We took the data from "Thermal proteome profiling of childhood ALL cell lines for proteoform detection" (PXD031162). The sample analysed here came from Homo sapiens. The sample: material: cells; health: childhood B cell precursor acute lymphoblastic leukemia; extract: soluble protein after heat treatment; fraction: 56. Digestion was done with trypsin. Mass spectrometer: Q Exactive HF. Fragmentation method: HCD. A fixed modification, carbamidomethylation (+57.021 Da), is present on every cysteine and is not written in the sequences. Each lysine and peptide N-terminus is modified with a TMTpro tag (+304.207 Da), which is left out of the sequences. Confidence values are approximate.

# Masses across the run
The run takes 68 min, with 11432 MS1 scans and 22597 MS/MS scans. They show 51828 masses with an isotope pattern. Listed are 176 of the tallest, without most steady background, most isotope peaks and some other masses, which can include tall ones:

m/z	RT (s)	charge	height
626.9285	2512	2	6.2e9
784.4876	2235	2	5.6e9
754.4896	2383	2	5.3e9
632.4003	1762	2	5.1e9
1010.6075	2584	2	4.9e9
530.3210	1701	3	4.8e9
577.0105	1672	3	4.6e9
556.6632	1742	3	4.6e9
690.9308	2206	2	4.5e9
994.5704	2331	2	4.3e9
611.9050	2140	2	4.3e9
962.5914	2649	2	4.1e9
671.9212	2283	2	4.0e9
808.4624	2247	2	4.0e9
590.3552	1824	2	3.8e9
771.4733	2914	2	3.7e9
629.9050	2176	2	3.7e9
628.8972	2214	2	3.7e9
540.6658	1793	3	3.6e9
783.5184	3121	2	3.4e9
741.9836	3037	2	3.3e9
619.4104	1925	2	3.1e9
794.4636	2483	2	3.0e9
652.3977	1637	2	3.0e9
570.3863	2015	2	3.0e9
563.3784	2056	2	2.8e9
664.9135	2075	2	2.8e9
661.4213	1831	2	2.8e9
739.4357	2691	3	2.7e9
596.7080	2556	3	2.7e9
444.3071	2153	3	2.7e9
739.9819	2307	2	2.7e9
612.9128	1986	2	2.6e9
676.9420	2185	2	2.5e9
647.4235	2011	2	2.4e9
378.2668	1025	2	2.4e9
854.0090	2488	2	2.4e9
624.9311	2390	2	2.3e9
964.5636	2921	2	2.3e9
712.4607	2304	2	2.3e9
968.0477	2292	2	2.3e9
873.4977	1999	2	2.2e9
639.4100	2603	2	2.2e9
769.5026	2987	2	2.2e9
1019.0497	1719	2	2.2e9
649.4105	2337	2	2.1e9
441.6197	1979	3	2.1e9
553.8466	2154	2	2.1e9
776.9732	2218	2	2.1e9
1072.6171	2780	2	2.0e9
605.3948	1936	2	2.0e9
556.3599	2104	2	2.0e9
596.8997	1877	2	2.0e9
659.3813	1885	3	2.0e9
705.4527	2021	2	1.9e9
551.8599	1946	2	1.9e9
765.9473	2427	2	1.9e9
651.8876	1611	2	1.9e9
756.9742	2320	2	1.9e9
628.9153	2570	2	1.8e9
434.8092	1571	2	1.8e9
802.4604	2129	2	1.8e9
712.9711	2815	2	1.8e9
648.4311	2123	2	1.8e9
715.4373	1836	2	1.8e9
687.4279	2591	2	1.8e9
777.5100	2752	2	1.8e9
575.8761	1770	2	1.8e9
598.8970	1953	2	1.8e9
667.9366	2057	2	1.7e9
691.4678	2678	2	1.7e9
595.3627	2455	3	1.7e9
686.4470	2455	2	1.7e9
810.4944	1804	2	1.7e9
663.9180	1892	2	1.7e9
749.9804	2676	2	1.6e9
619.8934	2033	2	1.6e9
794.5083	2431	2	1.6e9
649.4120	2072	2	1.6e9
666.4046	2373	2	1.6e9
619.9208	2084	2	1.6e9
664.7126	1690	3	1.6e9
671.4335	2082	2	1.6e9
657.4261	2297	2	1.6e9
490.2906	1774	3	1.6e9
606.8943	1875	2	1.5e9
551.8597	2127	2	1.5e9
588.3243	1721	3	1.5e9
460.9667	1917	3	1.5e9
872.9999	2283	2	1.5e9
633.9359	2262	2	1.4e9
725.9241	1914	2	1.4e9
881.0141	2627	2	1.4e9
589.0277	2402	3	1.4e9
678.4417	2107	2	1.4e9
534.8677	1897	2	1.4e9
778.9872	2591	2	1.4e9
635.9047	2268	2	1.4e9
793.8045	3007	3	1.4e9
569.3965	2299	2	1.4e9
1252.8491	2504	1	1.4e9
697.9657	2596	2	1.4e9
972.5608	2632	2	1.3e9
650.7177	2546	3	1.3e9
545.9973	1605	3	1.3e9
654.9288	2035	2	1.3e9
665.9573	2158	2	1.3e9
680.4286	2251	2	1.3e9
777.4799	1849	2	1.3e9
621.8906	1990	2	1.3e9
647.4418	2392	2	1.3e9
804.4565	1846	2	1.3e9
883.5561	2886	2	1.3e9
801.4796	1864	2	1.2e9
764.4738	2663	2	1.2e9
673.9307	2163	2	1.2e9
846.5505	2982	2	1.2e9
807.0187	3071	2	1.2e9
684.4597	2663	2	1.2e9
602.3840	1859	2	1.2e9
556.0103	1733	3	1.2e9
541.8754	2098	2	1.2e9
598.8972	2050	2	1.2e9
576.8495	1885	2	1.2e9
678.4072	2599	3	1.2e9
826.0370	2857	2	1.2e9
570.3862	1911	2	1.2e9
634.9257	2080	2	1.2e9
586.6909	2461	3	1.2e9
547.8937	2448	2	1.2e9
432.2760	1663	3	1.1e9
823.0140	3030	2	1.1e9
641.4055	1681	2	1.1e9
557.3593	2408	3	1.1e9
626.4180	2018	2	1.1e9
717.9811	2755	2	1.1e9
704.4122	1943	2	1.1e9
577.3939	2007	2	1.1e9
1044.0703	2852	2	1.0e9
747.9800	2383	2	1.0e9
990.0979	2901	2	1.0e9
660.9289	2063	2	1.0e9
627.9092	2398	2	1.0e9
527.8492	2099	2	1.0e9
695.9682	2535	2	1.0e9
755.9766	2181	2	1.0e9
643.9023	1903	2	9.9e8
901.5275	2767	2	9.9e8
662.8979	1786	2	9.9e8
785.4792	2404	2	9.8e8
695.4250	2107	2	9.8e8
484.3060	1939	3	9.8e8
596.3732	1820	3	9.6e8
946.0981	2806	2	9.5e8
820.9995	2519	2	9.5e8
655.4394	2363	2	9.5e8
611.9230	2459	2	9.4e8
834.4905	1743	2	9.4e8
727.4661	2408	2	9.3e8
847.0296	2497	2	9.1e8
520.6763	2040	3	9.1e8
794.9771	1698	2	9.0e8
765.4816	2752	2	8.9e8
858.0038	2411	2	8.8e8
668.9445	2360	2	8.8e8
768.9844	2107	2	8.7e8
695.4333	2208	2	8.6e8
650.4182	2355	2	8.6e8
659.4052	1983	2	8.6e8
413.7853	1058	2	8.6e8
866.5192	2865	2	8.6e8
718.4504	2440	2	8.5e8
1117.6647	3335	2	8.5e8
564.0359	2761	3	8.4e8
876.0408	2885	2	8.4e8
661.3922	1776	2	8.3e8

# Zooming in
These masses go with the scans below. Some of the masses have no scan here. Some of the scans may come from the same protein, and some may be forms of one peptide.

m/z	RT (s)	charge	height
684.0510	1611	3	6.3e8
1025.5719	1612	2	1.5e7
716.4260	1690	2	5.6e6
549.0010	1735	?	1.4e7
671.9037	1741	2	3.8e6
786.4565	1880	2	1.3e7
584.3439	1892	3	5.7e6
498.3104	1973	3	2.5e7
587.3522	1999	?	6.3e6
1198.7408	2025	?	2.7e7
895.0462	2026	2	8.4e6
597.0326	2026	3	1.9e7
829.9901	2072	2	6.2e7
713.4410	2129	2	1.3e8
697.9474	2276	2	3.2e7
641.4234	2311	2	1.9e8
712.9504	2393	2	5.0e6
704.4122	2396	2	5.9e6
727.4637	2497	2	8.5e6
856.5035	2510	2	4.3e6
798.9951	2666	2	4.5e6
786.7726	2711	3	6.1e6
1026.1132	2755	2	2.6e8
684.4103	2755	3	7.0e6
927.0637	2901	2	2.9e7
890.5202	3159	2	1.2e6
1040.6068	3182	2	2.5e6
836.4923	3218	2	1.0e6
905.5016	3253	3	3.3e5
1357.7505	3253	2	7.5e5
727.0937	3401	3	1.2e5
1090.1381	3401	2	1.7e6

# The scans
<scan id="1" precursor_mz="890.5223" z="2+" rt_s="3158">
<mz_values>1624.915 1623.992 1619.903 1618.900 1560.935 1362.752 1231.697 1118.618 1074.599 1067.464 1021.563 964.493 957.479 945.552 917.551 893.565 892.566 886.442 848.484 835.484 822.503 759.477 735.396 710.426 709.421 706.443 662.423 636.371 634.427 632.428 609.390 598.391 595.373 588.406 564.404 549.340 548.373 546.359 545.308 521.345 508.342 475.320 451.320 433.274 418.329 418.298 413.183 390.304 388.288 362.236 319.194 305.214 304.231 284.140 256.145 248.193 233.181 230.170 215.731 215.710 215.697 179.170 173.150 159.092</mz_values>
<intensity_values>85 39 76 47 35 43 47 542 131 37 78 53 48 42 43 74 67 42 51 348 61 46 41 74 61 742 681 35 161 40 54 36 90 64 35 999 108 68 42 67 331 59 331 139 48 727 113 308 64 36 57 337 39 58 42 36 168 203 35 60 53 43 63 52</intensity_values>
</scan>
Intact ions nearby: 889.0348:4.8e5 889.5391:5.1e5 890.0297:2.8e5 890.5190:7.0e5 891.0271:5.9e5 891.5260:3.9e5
Best match: not identified

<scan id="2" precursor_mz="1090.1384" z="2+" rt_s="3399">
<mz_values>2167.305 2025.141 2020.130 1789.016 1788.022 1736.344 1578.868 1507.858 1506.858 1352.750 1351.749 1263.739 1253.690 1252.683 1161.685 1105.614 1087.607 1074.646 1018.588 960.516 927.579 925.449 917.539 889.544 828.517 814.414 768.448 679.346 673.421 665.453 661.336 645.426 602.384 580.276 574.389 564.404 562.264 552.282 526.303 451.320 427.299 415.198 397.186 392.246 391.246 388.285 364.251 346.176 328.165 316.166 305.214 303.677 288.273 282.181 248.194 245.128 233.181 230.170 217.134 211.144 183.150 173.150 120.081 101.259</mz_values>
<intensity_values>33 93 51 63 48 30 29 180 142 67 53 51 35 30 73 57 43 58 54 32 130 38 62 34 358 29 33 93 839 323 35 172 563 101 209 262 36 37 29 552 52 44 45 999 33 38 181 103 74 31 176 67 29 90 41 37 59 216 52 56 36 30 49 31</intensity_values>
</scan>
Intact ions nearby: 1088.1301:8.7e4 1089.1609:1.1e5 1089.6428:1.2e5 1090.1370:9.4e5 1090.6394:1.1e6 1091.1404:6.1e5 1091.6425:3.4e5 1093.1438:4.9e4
Best match: SPLAPFTSFVYTIK 0.99
From: DNA repair protein RAD51 homolog 2 (RAD51B, O15315)
Ion assignments:
y1 +K	451.32
y2 +I	564.40
y3 +T	665.45
y4 +Y	828.52
y5 +V	927.58
y6 +F	1074.65
y7 +S	1161.69
y10 +PFT	1506.86
y13 +PLA	1788.02
b1 +S	392.25
b3 +PL	602.38
b4 +A	673.42
b6 +PF	917.54
b7 +T	1018.59
b8 +S	1105.61
b9 +F	1252.68
b10 +V	1351.75
b8-H2O	1087.61
a1	364.25
a3	574.39
a4	645.43
a6	889.54
PL-CO internal	183.15
PL internal	211.14
PF-CO internal	217.13
PF internal	245.13
PLA internal	282.18
APF internal	316.17
PFT-H2O internal	328.17
PFT internal	346.18
PLAPF internal	526.30
PFTSF internal	580.28
PFTSFV internal	679.35
F immonium	120.08
cleaved tag	305.21
b9 13C	1253.69
b10 13C	1352.75
y10 13C	1507.86
y13 13C	1789.02

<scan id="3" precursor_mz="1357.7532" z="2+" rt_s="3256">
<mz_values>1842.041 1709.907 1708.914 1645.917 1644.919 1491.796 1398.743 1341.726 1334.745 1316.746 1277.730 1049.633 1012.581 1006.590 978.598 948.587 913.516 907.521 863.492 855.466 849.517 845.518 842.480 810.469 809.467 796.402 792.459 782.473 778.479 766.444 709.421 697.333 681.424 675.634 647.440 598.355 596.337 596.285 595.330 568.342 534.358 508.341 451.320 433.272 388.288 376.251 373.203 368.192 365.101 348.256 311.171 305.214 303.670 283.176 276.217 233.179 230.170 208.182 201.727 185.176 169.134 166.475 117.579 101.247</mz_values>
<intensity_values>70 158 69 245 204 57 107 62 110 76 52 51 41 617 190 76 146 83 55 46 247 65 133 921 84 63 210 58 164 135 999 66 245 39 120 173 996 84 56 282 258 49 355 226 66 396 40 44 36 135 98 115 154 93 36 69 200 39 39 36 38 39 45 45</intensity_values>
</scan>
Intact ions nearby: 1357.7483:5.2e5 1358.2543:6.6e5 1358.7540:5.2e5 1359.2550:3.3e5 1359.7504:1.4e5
Best match: AGYITPVPGGVGPMTVAMLM[Oxidation]K 0.98
From: Bifunctional methylenetetrahydrofolate dehydrogenase/cyclohydrolase, mitochondrial (MTHFD2, P13995)
Ion assignments:
y1 +K	451.32
y2 +M[Oxidation]	598.36
y4 +ML	842.48
y5 +A	913.52
y6 +V	1012.58
y9 +PMT	1341.73
y10 +G	1398.74
y14	1708.91
b1 +A	376.25
b2 +G	433.27
b3 +Y	596.34
b4 +I	709.42
b5 +T	810.47
b6 +P	907.52
b7 +V	1006.59
b11	1316.75
y2-CH4SO	534.36
y3-CH4SO	647.44
y4-CH4SO	778.48
y5-CH4SO	849.52
y6-CH4SO	948.59
y7-CH4SO	1049.63
y9-CH4SO	1277.73
y10-CH4SO	1334.75
y14-CH4SO	1644.92
b5-H2O	792.46
a1	348.26
a3	568.34
a4	681.42
a5	782.47
a7	978.60
VPGG internal	311.17
PGGVG internal	368.19
cleaved tag	305.21
y14-CH4SO 13C	1645.92

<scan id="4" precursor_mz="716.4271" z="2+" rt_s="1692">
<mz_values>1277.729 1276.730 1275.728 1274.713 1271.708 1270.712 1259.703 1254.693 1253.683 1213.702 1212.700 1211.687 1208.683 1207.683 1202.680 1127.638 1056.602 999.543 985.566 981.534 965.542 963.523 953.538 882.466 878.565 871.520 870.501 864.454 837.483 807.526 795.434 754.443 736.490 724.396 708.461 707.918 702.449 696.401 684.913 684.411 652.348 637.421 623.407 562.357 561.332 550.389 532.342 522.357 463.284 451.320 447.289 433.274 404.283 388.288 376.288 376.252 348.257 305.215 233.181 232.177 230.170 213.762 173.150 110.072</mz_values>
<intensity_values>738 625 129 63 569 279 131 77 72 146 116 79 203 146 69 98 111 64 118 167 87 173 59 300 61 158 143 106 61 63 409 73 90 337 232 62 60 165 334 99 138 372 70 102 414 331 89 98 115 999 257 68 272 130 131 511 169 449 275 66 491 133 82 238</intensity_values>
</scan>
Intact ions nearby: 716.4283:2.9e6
Best match: AANYASVK 0.99
From: Putative protein-lysine deacylase ABHD14B (ABHD14B, Q96IU4)
Ion assignments:
y1 +K	451.32
y2 +V	550.39
y3 +S	637.42
y4 +A	708.46
y5 +Y	871.52
y6 +N	985.57
y7 +A	1056.60
b1 +A	376.25
b2 +A	447.29
b3 +N	561.33
b4 +Y	724.40
b5 +A	795.43
b6 +S	882.47
b7 +V	981.53
b6-H2O	864.45
b7-H2O	963.52
a1	348.26
a4	696.40
a7	953.54
p-NH3^2	707.92
cleaved tag	305.22

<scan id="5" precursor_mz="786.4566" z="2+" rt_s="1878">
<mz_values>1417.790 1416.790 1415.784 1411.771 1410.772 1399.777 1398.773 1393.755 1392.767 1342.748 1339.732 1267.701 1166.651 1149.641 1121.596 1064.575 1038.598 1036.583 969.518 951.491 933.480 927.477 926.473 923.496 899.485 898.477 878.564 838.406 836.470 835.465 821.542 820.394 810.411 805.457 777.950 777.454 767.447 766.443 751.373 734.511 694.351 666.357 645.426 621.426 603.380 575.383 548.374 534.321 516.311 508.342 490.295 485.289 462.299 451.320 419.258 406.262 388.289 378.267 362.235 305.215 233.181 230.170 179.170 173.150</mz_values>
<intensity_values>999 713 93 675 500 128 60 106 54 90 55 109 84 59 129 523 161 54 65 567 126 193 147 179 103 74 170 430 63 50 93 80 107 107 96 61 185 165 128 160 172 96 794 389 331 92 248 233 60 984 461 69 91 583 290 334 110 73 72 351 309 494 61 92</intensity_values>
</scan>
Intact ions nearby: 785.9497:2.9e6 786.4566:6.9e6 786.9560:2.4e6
Best match: TQCGSLIGK 0.99
From: Poly(rC)-binding protein 1 (PCBP1, Q15365)
Ion assignments:
y1 +K	451.32
y2 +G	508.34
y3 +I	621.43
y4 +L	734.51
y5 +S	821.54
y6 +G	878.56
y7 +C	1038.60
y8 +Q	1166.65
b1 +T	406.26
b2 +Q	534.32
b3 +C	694.35
b4 +G	751.37
b5 +S	838.41
b6 +L	951.49
b7 +I	1064.58
b8 +G	1121.60
b2-H2O	516.31
b5-H2O	820.39
b6-H2O	933.48
a1	378.27
a3	666.36
a5	810.41
a6	923.50
a7	1036.58
p-H2O^2	777.45
p-NH3^2	777.95
cleaved tag	305.22

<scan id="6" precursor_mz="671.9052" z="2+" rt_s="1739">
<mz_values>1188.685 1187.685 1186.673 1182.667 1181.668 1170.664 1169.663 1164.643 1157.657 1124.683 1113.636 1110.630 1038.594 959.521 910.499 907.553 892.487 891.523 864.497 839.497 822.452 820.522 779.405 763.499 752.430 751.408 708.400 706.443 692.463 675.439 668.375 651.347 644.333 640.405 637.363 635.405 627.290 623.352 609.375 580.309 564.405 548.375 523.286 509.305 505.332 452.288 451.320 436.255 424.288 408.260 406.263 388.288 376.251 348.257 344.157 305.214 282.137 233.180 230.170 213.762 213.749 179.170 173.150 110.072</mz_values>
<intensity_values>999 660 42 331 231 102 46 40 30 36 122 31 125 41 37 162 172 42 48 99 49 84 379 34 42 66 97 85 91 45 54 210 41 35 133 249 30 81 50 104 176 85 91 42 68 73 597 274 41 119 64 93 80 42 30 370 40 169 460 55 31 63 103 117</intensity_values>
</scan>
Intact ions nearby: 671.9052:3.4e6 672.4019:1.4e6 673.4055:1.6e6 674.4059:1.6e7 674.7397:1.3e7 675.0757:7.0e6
Best match: MSGAQIK 0.99
From: Poly(rC)-binding protein 1 (PCBP1, Q15365) (or a close relative)
Ion assignments:
y1 +K	451.32
y2 +I	564.41
y3 +Q	692.46
y4 +A	763.50
y5 +G	820.52
y6 +S	907.55
b1 +M	436.26
b2 +S	523.29
b3 +G	580.31
b4 +A	651.35
b5 +Q	779.41
b6 +I	892.49
y3-NH3	675.44
a1	408.26
a4	623.35
a5	751.41
a6	864.50
SGAQ internal	344.16
cleaved tag	305.21

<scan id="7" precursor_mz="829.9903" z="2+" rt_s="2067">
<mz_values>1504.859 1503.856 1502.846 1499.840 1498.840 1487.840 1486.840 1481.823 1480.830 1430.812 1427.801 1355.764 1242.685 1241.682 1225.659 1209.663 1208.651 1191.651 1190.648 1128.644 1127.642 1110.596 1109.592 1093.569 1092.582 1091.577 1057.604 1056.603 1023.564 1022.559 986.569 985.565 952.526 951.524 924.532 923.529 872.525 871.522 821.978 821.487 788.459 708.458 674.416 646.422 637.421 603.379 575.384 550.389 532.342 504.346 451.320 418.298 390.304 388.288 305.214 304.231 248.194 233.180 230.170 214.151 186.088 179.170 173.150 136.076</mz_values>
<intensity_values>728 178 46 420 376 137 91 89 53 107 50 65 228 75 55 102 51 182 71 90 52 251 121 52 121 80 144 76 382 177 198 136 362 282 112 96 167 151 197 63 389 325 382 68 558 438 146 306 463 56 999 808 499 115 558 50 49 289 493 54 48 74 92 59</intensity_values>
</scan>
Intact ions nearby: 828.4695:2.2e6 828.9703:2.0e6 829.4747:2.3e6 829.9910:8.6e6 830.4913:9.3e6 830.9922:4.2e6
Relative to scan 4, this peptide measures about 227.13 Da heavier. Shared peaks include that scan's y1, y2, y3, y4, y5, y6 and y7. Shifted by that mass: that scan's b1 to 603.38 (b3 here), b2 to 674.42 (b4 here), b3 to 788.46 (b5 here), b4 to 951.52 (b6 here), b5 to 1022.56 (b7 here).
Best match: INAANYASVK 0.99
From: Putative protein-lysine deacylase ABHD14B (ABHD14B, Q96IU4)
Ion assignments:
y1 +K	451.32
y2 +V	550.39
y3 +S	637.42
y4 +A	708.46
y5 +Y	871.52
y6 +N	985.57
y7 +A	1056.60
y8 +A	1127.64
y9 +N	1241.68
b1 +I	418.30
b2 +N	532.34
b3 +A	603.38
b4 +A	674.42
b5 +N	788.46
b6 +Y	951.52
b7 +A	1022.56
b8 +S	1109.59
b9 +V	1208.65
b8-H2O	1091.58
b9-H2O	1190.65
a1	390.30
a2	504.35
a3	575.38
a4	646.42
a6	923.53
NA internal	186.09
Y immonium	136.08
cleaved tag	305.21
y5 13C	872.53
a6 13C	924.53

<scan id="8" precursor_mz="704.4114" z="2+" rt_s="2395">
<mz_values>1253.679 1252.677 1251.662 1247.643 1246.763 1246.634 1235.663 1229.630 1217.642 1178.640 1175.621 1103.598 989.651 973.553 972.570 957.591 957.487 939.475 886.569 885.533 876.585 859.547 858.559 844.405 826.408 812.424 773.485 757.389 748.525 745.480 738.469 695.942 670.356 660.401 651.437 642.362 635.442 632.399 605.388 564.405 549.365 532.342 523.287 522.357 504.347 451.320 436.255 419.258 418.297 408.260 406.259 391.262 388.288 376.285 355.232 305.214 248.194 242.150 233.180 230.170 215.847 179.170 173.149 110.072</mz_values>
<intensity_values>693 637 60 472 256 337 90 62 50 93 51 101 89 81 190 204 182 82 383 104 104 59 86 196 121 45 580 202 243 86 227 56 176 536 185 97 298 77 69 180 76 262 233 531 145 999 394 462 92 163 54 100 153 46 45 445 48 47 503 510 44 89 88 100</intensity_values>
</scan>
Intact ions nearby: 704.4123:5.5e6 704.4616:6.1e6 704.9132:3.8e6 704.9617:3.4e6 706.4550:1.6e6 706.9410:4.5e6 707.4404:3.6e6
Best match: MSFSSLK 0.99
From: Merlin (NF2, P35240)
Ion assignments:
y1 +K	451.32
y2 +L	564.41
y3 +S	651.44
y4 +S	738.47
y5 +F	885.53
y6 +S	972.57
b1 +M	436.26
b2 +S	523.29
b3 +F	670.36
b4 +S	757.39
b5-H2O	826.41
a1	408.26
a3	642.36
cleaved tag	305.21

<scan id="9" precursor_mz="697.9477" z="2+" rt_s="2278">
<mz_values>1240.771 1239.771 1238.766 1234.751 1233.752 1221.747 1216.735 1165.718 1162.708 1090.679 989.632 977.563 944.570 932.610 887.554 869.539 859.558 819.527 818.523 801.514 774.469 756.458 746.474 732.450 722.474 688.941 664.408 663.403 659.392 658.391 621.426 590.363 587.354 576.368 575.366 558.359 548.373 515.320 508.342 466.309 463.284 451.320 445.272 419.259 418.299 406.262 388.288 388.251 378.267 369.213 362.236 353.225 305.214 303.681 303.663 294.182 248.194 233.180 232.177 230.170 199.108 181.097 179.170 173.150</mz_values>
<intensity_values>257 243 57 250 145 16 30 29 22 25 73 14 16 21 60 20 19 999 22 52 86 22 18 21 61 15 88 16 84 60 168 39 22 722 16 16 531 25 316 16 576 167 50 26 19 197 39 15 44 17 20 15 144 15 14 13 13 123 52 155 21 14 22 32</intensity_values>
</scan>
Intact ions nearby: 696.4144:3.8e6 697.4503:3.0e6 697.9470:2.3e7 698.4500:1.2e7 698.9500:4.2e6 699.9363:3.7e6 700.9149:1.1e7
Best match: TGIPTLGK 0.99
From: Bifunctional methylenetetrahydrofolate dehydrogenase/cyclohydrolase, mitochondrial (MTHFD2, P13995)
Ion assignments:
y1 +K	451.32
y2 +G	508.34
y3 +L	621.43
y4 +T	722.47
y5 +P	819.53
y6 +I	932.61
y7 +G	989.63
b1 +T	406.26
b2 +G	463.28
b3 +I	576.37
b5 +PT	774.47
b6 +L	887.55
b7 +G	944.57
y4-NH3^2	353.23
y5-H2O	801.51
b2-H2O	445.27
b3-H2O	558.36
b5-H2O	756.46
b6-H2O	869.54
a1	378.27
a3	548.37
a5	746.47
a6	859.56
p-H2O^2	688.94
PT-H2O internal	181.10
PT internal	199.11
GIPT internal	369.21
cleaved tag	305.21

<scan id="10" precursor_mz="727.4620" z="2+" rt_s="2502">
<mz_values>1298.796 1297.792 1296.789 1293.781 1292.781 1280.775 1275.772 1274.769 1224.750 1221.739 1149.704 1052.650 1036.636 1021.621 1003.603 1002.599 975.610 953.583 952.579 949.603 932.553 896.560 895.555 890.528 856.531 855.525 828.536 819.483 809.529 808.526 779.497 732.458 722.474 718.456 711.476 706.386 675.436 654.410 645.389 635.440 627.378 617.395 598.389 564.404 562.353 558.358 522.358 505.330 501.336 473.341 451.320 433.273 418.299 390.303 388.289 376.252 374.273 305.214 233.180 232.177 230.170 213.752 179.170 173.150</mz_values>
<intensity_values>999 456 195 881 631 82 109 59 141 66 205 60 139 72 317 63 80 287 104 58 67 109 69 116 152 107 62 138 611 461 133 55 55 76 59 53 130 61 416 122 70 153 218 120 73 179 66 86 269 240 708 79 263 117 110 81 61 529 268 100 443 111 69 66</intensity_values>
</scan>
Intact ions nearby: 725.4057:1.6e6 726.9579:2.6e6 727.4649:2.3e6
Best match: LSGLGSALK 0.90
From: Very long-chain specific acyl-CoA dehydrogenase, mitochondrial (ACADVL, P49748)
Ion assignments:
y1 +K	451.32
y2 +L	564.40
y3 +A	635.44
y4 +S	722.47
y5 +G	779.50
y7 +GL	949.60
y8 +S	1036.64
b1 +L	418.30
b2 +S	505.33
b3 +G	562.35
b4 +L	675.44
b5 +G	732.46
b6 +S	819.48
b7 +A	890.53
b8 +L	1003.60
a1	390.30
a8	975.61
p-H2O^2	718.46
cleaved tag	305.21

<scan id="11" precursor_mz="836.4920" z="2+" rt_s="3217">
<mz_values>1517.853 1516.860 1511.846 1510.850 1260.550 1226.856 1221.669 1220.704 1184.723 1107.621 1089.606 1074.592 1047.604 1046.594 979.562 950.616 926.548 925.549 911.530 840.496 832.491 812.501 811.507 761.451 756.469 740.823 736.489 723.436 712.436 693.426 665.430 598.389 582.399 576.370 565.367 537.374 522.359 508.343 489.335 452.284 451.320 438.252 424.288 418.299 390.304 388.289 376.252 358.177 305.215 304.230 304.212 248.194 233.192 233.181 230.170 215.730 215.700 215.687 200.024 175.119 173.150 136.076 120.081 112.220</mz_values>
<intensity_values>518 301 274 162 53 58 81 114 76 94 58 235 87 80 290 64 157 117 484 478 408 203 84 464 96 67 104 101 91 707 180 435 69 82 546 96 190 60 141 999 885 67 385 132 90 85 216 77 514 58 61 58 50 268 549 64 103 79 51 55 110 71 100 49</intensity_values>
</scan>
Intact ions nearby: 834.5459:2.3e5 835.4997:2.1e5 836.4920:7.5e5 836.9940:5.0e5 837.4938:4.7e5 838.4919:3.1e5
Best match: FLQFAYFK 0.99
From: Cartilage-associated protein (CRTAP, O75718)
Ion assignments:
y1 +K	451.32
y2 +F	598.39
y3 +Y	761.45
y4 +A	832.49
y5 +F	979.56
y6 +Q	1107.62
y7 +L	1220.70
b1 +F	452.28
b2 +L	565.37
b3 +Q	693.43
b4 +F	840.50
b5 +A	911.53
b6 +Y	1074.59
b7 +F	1221.67
a1	424.29
a2	537.37
a3	665.43
a4	812.50
F immonium	120.08
Y immonium	136.08
cleaved tag	305.22

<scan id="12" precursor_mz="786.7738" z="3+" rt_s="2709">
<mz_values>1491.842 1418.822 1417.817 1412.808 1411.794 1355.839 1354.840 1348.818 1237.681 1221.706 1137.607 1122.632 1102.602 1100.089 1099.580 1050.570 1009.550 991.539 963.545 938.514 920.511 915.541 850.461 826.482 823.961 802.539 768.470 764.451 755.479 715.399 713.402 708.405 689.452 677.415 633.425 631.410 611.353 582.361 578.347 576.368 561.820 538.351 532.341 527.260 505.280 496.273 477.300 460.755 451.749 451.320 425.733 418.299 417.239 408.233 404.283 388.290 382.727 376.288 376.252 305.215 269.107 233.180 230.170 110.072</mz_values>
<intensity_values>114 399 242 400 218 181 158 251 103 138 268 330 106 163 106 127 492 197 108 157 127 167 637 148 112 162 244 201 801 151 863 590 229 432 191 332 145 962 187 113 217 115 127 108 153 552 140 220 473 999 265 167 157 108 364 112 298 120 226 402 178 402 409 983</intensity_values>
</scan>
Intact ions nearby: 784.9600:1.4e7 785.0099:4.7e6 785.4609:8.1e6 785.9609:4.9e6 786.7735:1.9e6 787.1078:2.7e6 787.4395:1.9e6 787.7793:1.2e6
Best match: VSSVSSSALVSSLHMMK 0.99
From: Coatomer subunit gamma-2 (COPG2, Q9UBF2)
Ion assignments:
y1 +K	451.32
y2 +M	582.36
y3 +M	713.40
y4 +H	850.46
y4^2	425.73
y5 +L	963.55
y6 +S	1050.57
y7 +S	1137.61
b1 +V	404.28
b3 +SS	578.35
b4 +V	677.42
b5 +S	764.45
b7 +SS	938.51
b8 +A	1009.55
b9 +L	1122.63
b10 +V	1221.71
b8-H2O	991.54
a1	376.29
HM internal	269.11
H immonium	110.07
cleaved tag	305.22

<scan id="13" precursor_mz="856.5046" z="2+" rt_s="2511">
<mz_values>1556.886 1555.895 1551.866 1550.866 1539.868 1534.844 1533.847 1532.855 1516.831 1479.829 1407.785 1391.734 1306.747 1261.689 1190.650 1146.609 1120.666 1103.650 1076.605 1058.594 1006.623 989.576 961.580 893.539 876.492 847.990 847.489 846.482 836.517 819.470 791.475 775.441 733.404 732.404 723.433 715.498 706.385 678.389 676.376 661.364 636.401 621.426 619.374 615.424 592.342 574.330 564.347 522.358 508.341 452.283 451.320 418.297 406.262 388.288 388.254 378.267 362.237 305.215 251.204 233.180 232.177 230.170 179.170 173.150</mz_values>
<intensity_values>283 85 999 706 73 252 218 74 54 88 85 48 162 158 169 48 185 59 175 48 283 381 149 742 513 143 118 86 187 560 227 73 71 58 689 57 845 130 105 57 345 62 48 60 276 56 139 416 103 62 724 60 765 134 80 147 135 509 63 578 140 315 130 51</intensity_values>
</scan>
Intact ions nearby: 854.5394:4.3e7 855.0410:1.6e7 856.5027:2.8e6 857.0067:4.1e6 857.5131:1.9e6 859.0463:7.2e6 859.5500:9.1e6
Best match: TWNLGLSNAK 0.99
From: Cation-independent mannose-6-phosphate receptor (IGF2R, P11717)
Ion assignments:
y1 +K	451.32
y2 +A	522.36
y3 +N	636.40
y4 +S	723.43
y5 +L	836.52
y6 +G	893.54
y7 +L	1006.62
y8 +N	1120.67
y9 +W	1306.75
b1 +T	406.26
b2 +W	592.34
b3 +N	706.39
b4 +L	819.47
b5 +G	876.49
b6 +L	989.58
b7 +S	1076.61
b8 +N	1190.65
b9 +A	1261.69
y3-NH3	619.37
b2-H2O	574.33
b7-H2O	1058.59
a1	378.27
a2	564.35
a3	678.39
a4	791.48
a6	961.58
p-NH3^2	847.99
cleaved tag	305.22

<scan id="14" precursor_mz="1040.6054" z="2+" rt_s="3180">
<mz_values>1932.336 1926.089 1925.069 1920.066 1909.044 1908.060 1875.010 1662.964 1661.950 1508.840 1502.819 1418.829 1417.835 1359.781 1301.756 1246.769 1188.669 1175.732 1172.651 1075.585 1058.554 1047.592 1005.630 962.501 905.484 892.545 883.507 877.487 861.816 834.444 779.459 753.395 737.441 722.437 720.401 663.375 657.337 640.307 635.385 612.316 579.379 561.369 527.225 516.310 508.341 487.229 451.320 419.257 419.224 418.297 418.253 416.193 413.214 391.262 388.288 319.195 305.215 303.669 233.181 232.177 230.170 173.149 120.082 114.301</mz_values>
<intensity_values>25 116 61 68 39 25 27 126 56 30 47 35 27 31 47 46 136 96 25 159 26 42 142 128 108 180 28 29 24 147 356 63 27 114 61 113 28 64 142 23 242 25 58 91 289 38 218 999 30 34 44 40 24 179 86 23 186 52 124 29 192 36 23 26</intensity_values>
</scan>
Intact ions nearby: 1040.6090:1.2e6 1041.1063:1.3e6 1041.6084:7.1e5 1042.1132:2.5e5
Best match: NPFGNAGLLLGE[Methyl]AGK 0.90
From: Very long-chain specific acyl-CoA dehydrogenase, mitochondrial (ACADVL, P49748)
Ion assignments:
y1 +K	451.32
y2 +G	508.34
y3 +A	579.38
y4 +E[Methyl]	722.44
y5 +G	779.46
y6 +L	892.55
y7 +L	1005.63
y9 +GL	1175.73
y10 +A	1246.77
y12 +GN	1417.84
y14 +PF	1661.95
b1 +N	419.26
b2 +P	516.31
b3 +F	663.38
b4 +G	720.40
b5 +N	834.44
b6 +A	905.48
b7 +G	962.50
b8 +L	1075.59
b9 +L	1188.67
b10 +L	1301.76
y3-H2O	561.37
b8-NH3	1058.55
a1	391.26
a3	635.39
a6	877.49
a8	1047.59
PFGN internal	416.19
PFGNA internal	487.23
F immonium	120.08
cleaved tag	305.22
y12 13C	1418.83

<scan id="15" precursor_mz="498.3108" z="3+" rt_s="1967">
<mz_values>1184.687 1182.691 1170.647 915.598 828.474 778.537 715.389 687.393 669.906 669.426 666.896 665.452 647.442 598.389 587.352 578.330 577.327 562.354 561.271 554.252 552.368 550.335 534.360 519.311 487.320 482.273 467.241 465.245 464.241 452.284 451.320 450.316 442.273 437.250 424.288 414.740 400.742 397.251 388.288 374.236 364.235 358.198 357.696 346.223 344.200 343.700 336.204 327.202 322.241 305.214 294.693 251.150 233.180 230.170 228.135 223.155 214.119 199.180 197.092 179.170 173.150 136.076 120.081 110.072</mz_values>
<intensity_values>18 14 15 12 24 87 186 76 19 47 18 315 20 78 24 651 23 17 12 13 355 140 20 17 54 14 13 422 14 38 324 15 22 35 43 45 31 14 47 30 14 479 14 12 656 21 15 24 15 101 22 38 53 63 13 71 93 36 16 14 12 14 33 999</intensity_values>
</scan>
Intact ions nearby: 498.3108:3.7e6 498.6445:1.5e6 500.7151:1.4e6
Best match: CLHILTK 0.99
From: Coatomer subunit gamma-2 (COPG2, Q9UBF2)
Ion assignments:
y1 +K	451.32
y2 +T	552.37
y3 +L	665.45
y4 +I	778.54
y5 +H	915.60
b1 +C	465.25
b2 +L	578.33
b3 +H	715.39
b3^2	358.20
b4 +I	828.47
b4^2	414.74
y2-H2O	534.36
y3-H2O	647.44
a1	437.25
a2	550.34
a3	687.39
LH-CO internal	223.16
LH internal	251.15
LHI internal	364.24
H immonium	110.07
cleaved tag	305.21

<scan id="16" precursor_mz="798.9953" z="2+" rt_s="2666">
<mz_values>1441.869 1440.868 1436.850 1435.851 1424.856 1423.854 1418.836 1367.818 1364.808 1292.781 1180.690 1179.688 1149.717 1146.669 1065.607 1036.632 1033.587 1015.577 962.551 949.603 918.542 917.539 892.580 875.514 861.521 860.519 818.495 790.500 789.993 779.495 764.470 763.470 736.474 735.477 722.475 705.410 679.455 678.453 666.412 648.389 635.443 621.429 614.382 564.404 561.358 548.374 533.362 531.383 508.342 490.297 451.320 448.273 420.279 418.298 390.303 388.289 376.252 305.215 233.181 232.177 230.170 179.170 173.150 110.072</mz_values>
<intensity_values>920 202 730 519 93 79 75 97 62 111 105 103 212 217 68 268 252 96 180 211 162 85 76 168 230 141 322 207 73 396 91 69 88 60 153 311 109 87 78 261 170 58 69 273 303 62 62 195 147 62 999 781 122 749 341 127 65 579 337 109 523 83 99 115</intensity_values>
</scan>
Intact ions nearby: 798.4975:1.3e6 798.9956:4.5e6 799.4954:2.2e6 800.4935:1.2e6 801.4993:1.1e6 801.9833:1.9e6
Relative to scan 10, this peptide measures about 143.07 Da heavier. Recurring here: scan 10's y1, y2, y3, y4, y5, y7 and y8. Moved by the same mass: scan 10's b1 to 561.36 (b2 here), b2 to 648.39 (b3 here), b3 to 705.41 (b4 here), b4 to 818.50 (b5 here), b5 to 875.51 (b6 here).
Best match: E[Methyl]LSGLGSALK 0.90
From: Very long-chain specific acyl-CoA dehydrogenase, mitochondrial (ACADVL, P49748)
Ion assignments:
y1 +K	451.32
y2 +L	564.40
y3 +A	635.44
y4 +S	722.48
y5 +G	779.50
y6 +L	892.58
y7 +G	949.60
y8 +S	1036.63
y9 +L	1149.72
b1 +E[Methyl]	448.27
b2 +L	561.36
b3 +S	648.39
b4 +G	705.41
b5 +L	818.50
b6 +G	875.51
b7 +S	962.55
b8 +A	1033.59
b9 +L	1146.67
b8-H2O	1015.58
a1	420.28
a2	533.36
a5	790.50
p-H2O^2	789.99
cleaved tag	305.22

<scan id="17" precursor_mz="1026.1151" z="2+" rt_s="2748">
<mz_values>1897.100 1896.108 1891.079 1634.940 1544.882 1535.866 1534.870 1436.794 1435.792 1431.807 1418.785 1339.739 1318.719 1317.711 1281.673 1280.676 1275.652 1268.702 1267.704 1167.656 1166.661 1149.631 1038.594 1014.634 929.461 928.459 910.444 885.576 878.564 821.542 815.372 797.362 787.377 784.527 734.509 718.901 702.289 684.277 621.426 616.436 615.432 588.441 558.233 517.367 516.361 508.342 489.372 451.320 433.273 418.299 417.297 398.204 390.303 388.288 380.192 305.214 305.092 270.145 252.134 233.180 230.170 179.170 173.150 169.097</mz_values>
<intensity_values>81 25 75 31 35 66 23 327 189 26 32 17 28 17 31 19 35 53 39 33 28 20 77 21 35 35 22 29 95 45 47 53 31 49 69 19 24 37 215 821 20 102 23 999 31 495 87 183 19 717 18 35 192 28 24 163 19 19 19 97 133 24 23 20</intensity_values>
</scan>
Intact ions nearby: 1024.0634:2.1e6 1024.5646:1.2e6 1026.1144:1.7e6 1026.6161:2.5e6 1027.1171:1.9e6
Relative to scan 5, the neutral mass is about 479.32 Da heavier. Recurring here: scan 5's y1, y2, y3, y4, y5, y6, y7 and y8. Shifted by that mass: that scan's b1 to 885.58 (b6 here), b5 to 1317.71 (b10 here).
Best match: LVVPATQCGSLIGK 0.99
From: Poly(rC)-binding protein 1 (PCBP1, Q15365)
Ion assignments:
y1 +K	451.32
y2 +G	508.34
y3 +I	621.43
y4 +L	734.51
y5 +S	821.54
y6 +G	878.56
y7 +C	1038.59
y8 +Q	1166.66
y9 +T	1267.70
y11 +PA	1435.79
y12 +V	1534.87
b1 +L	418.30
b2 +V	517.37
b3 +V	616.44
b5 +PA	784.53
b6 +T	885.58
b10	1317.71
y8-NH3	1149.63
a1	390.30
a2	489.37
a3	588.44
PA internal	169.10
PAT-H2O internal	252.13
PAT internal	270.15
CGS internal	305.09
PATQ internal	398.20
PATQC internal	558.23
cleaved tag	305.21
y8 13C	1167.66
y9 13C	1268.70
y11 13C	1436.79

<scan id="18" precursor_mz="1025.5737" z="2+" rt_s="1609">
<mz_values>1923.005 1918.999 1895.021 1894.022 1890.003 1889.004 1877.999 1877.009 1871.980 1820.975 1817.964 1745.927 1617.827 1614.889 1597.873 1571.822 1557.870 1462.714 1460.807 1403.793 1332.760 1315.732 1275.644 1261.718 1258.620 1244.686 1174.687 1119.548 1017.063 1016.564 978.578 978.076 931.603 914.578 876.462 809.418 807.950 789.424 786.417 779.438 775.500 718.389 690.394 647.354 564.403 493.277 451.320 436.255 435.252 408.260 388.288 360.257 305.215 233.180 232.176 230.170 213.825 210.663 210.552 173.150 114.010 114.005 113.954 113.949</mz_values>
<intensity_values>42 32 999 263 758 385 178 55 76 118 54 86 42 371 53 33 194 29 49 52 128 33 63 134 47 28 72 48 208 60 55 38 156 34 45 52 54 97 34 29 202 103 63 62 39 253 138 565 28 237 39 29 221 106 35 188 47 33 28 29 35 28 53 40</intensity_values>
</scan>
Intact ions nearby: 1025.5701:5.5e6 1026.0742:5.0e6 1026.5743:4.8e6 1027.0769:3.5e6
Best match: MGPGAASGGERPNLK 0.99
From: Ras-related protein Rab-1B (RAB1B, Q9H0U4) (or a close relative)
Ion assignments:
y1 +K	451.32
y2 +L	564.40
y4 +PN	775.50
y5 +R	931.60
y8 +GGE	1174.69
y9 +S	1261.72
y10 +A	1332.76
y11 +A	1403.79
y12 +G	1460.81
y13 +P	1557.87
y13^2	779.44
y14 +G	1614.89
y14^2	807.95
b1 +M	436.26
b2 +G	493.28
b4 +PG	647.35
b5 +A	718.39
b6 +A	789.42
b7 +S	876.46
b10 +GGE	1119.55
b11 +R	1275.64
y5-NH3	914.58
y9-NH3	1244.69
y10-NH3	1315.73
y14-NH3	1597.87
b11-NH3	1258.62
a1	408.26
a5	690.39
p-H2O^2	1016.56
p-NH3^2	1017.06
cleaved tag	305.22

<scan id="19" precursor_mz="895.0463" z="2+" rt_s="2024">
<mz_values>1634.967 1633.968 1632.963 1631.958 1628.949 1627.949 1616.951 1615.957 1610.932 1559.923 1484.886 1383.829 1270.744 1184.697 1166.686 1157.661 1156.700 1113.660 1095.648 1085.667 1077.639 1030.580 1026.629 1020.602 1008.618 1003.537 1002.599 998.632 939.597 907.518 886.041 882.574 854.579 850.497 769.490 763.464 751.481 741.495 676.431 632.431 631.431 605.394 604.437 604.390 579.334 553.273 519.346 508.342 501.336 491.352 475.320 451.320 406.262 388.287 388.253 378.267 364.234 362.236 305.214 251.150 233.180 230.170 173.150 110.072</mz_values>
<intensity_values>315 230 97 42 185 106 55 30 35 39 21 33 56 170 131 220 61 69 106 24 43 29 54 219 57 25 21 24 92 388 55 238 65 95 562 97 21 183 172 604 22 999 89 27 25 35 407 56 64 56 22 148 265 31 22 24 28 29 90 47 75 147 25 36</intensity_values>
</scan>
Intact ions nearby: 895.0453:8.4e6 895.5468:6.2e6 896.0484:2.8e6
Best match: TLLHLGSSAPGK 0.99
From: Centrosomal protein of 170 kDa (CEP170, Q5SW79)
Ion assignments:
y1 +K	451.32
y2 +G	508.34
y3 +P	605.39
y4 +A	676.43
y5 +S	763.46
y6 +S	850.50
y7 +G	907.52
y8 +L	1020.60
y9 +H	1157.66
y9^2	579.33
y10 +L	1270.74
y11 +L	1383.83
b1 +T	406.26
b2 +L	519.35
b3 +L	632.43
b4 +H	769.49
b5 +L	882.57
b6 +G	939.60
b7 +S	1026.63
b8 +S	1113.66
b9 +A	1184.70
y8-H2O	1002.60
b2-H2O	501.34
b4-H2O	751.48
b7-H2O	1008.62
b8-H2O	1095.65
b9-H2O	1166.69
a1	378.27
a2	491.35
a3	604.44
a4	741.50
a5	854.58
a7	998.63
a8	1085.67
a9	1156.70
p-H2O^2	886.04
LH internal	251.15
LLH internal	364.23
H immonium	110.07
cleaved tag	305.21

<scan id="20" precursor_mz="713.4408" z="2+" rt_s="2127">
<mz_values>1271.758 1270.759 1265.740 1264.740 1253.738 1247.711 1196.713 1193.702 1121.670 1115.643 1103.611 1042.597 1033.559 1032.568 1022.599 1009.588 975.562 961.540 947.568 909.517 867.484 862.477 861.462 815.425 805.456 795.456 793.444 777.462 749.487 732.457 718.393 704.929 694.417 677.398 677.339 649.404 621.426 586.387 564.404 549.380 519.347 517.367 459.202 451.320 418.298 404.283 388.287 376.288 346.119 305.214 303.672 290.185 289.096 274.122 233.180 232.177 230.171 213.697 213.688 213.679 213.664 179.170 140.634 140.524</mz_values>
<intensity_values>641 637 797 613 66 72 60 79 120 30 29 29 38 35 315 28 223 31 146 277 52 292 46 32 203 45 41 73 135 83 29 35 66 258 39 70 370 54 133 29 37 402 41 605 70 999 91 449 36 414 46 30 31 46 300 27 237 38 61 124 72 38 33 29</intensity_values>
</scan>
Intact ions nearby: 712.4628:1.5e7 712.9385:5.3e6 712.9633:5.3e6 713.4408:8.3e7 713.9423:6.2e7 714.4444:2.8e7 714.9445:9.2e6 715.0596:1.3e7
Best match: VLCQGLK 0.99
From: Ribonuclease inhibitor (RNH1, P13489)
Ion assignments:
y1 +K	451.32
y2 +L	564.40
y3 +G	621.43
y4 +Q	749.49
y5 +C	909.52
y6 +L	1022.60
b1 +V	404.28
b2 +L	517.37
b3 +C	677.40
b4 +Q	805.46
b5 +G	862.48
b6 +L	975.56
y4-NH3	732.46
a1	376.29
a3	649.40
a4	777.46
a6	947.57
p-NH3^2	704.93
LC internal	274.12
CQ internal	289.10
CQG internal	346.12
LCQG internal	459.20
cleaved tag	305.21

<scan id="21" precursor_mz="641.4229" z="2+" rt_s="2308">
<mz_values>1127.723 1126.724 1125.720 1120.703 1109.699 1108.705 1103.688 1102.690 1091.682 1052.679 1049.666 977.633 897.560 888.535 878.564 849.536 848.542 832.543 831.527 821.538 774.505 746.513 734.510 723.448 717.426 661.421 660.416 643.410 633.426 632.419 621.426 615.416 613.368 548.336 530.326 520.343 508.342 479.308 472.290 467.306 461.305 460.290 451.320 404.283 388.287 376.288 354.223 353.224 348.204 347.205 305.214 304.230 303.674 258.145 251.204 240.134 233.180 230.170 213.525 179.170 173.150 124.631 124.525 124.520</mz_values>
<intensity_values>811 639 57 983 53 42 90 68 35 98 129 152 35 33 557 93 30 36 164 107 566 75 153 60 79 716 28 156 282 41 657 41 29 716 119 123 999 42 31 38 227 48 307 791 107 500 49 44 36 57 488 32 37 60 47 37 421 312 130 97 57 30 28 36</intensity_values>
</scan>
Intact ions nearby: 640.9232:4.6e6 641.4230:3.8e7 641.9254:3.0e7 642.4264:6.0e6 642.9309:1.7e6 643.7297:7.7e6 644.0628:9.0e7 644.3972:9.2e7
Best match: VGSIIGK 0.99
From: Poly(rC)-binding protein 1 (PCBP1, Q15365) (or a close relative)
Ion assignments:
y1 +K	451.32
y2 +G	508.34
y3 +I	621.43
y4 +I	734.51
y5 +S	821.54
y6 +G	878.56
b1 +V	404.28
b2 +G	461.31
b3 +S	548.34
b4 +I	661.42
b5 +I	774.51
b6 +G	831.53
b3-H2O	530.33
b4-H2O	643.41
a1	376.29
a3	520.34
a4	633.43
a5	746.51
p-H2O^2	632.42
GSI-H2O internal	240.13
GSI internal	258.15
cleaved tag	305.21

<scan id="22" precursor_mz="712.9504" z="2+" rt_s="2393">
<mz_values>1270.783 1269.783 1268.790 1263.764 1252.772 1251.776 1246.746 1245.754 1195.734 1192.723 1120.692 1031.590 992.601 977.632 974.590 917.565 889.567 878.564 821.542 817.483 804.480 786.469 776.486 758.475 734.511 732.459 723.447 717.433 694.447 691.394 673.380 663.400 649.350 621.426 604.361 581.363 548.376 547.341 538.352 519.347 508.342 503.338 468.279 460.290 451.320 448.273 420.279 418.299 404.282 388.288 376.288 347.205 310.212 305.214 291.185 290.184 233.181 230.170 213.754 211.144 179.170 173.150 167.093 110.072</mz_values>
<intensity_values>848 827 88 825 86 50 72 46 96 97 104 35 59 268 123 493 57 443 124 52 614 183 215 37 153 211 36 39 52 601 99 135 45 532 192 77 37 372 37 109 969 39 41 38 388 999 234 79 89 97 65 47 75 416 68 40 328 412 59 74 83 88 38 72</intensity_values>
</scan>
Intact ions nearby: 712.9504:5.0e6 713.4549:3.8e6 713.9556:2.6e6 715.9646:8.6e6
Compared with scan 21, the neutral mass is about 143.05 Da heavier. Recurring here: that scan's y1, y2, y3, y4, y5 and y6. Shifted by that mass: that scan's b1 to 547.34 (b2 here), b2 to 604.36 (b3 here), b3 to 691.39 (b4 here), b4 to 804.48 (b5 here), b5 to 917.57 (b6 here).
Best match: E[Methyl]VGSIIGK 0.90
From: Poly(rC)-binding protein 1 (PCBP1, Q15365) (or a close relative)
Ion assignments:
y1 +K	451.32
y2 +G	508.34
y3 +I	621.43
y4 +I	734.51
y5 +S	821.54
y6 +G	878.56
y7 +V	977.63
b1 +E[Methyl]	448.27
b2 +V	547.34
b3 +G	604.36
b4 +S	691.39
b5 +I	804.48
b6 +I	917.57
b7 +G	974.59
b4-H2O	673.38
b5-H2O	786.47
a1	420.28
a2	519.35
a4	663.40
a5	776.49
a6	889.57
cleaved tag	305.21

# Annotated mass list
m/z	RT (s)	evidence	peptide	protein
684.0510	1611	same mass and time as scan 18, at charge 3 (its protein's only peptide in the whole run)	MGPGAASGGERPNLK	RAB1B (or a close relative) (rests on one peptide)
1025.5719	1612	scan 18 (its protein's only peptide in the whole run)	MGPGAASGGERPNLK	RAB1B (or a close relative) (rests on one peptide)
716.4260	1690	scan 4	AANYASVK	ABHD14B
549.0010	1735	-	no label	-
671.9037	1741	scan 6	MSGAQIK	PCBP1 (or a close relative)
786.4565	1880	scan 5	TQCGSLIGK	PCBP1
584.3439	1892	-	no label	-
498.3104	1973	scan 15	CLHILTK	COPG2
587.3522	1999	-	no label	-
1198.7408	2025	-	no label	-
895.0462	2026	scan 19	TLLHLGSSAPGK	CEP170
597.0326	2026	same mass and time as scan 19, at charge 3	TLLHLGSSAPGK	CEP170
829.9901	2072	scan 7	INAANYASVK	ABHD14B
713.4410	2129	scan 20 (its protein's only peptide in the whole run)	VLCQGLK	RNH1 (rests on one peptide)
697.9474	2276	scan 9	TGIPTLGK	MTHFD2
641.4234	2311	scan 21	VGSIIGK	PCBP1 (or a close relative)
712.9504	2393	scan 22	E[Methyl]VGSIIGK	PCBP1 (or a close relative)
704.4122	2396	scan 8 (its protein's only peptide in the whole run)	MSFSSLK	NF2 (rests on one peptide)
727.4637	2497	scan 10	LSGLGSALK	ACADVL
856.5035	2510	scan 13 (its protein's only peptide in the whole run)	TWNLGLSNAK	IGF2R (rests on one peptide)
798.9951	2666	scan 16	E[Methyl]LSGLGSALK	ACADVL
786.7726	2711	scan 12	VSSVSSSALVSSLHMMK	COPG2
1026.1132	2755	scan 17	LVVPATQCGSLIGK	PCBP1
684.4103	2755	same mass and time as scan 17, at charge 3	LVVPATQCGSLIGK	PCBP1
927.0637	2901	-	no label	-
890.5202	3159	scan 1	no label	-
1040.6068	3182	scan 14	NPFGNAGLLLGE[Methyl]AGK	ACADVL
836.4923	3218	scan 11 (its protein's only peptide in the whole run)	FLQFAYFK	CRTAP (rests on one peptide)
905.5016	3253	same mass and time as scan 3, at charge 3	AGYITPVPGGVGPMTVAMLM[Oxidation]K	MTHFD2
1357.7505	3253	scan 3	AGYITPVPGGVGPMTVAMLM[Oxidation]K	MTHFD2
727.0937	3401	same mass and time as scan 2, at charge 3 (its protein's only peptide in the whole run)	SPLAPFTSFVYTIK	RAD51B (rests on one peptide)
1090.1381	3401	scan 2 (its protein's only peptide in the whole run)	SPLAPFTSFVYTIK	RAD51B (rests on one peptide)

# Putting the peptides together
- Scans 3 and 9: 2 peptides of Bifunctional methylenetetrahydrofolate dehydrogenase/cyclohydrolase, mitochondrial (MTHFD2, P13995). These scans cover residues 187-194 and 302-322 of its 350 residues.
- Scans 4 and 7: 2 peptides of Putative protein-lysine deacylase ABHD14B (ABHD14B, Q96IU4). These scans cover residues 142-151 of its 210 residues.
- Scans 5, 6, 17, 21 and 22: 5 peptides of Poly(rC)-binding protein 1 (PCBP1, Q15365). These scans cover residues 24-31, 102-115 and 308-314 of its 356 residues. 3 of the peptides could also come from a close relative.
- Scans 10, 14 and 16: 3 peptides of Very long-chain specific acyl-CoA dehydrogenase, mitochondrial (ACADVL, P49748). These scans cover residues 483-507 of its 655 residues.
- Scans 12 and 15: 2 peptides of Coatomer subunit gamma-2 (COPG2, Q9UBF2). These scans cover residues 44-50 and 152-168 of its 871 residues.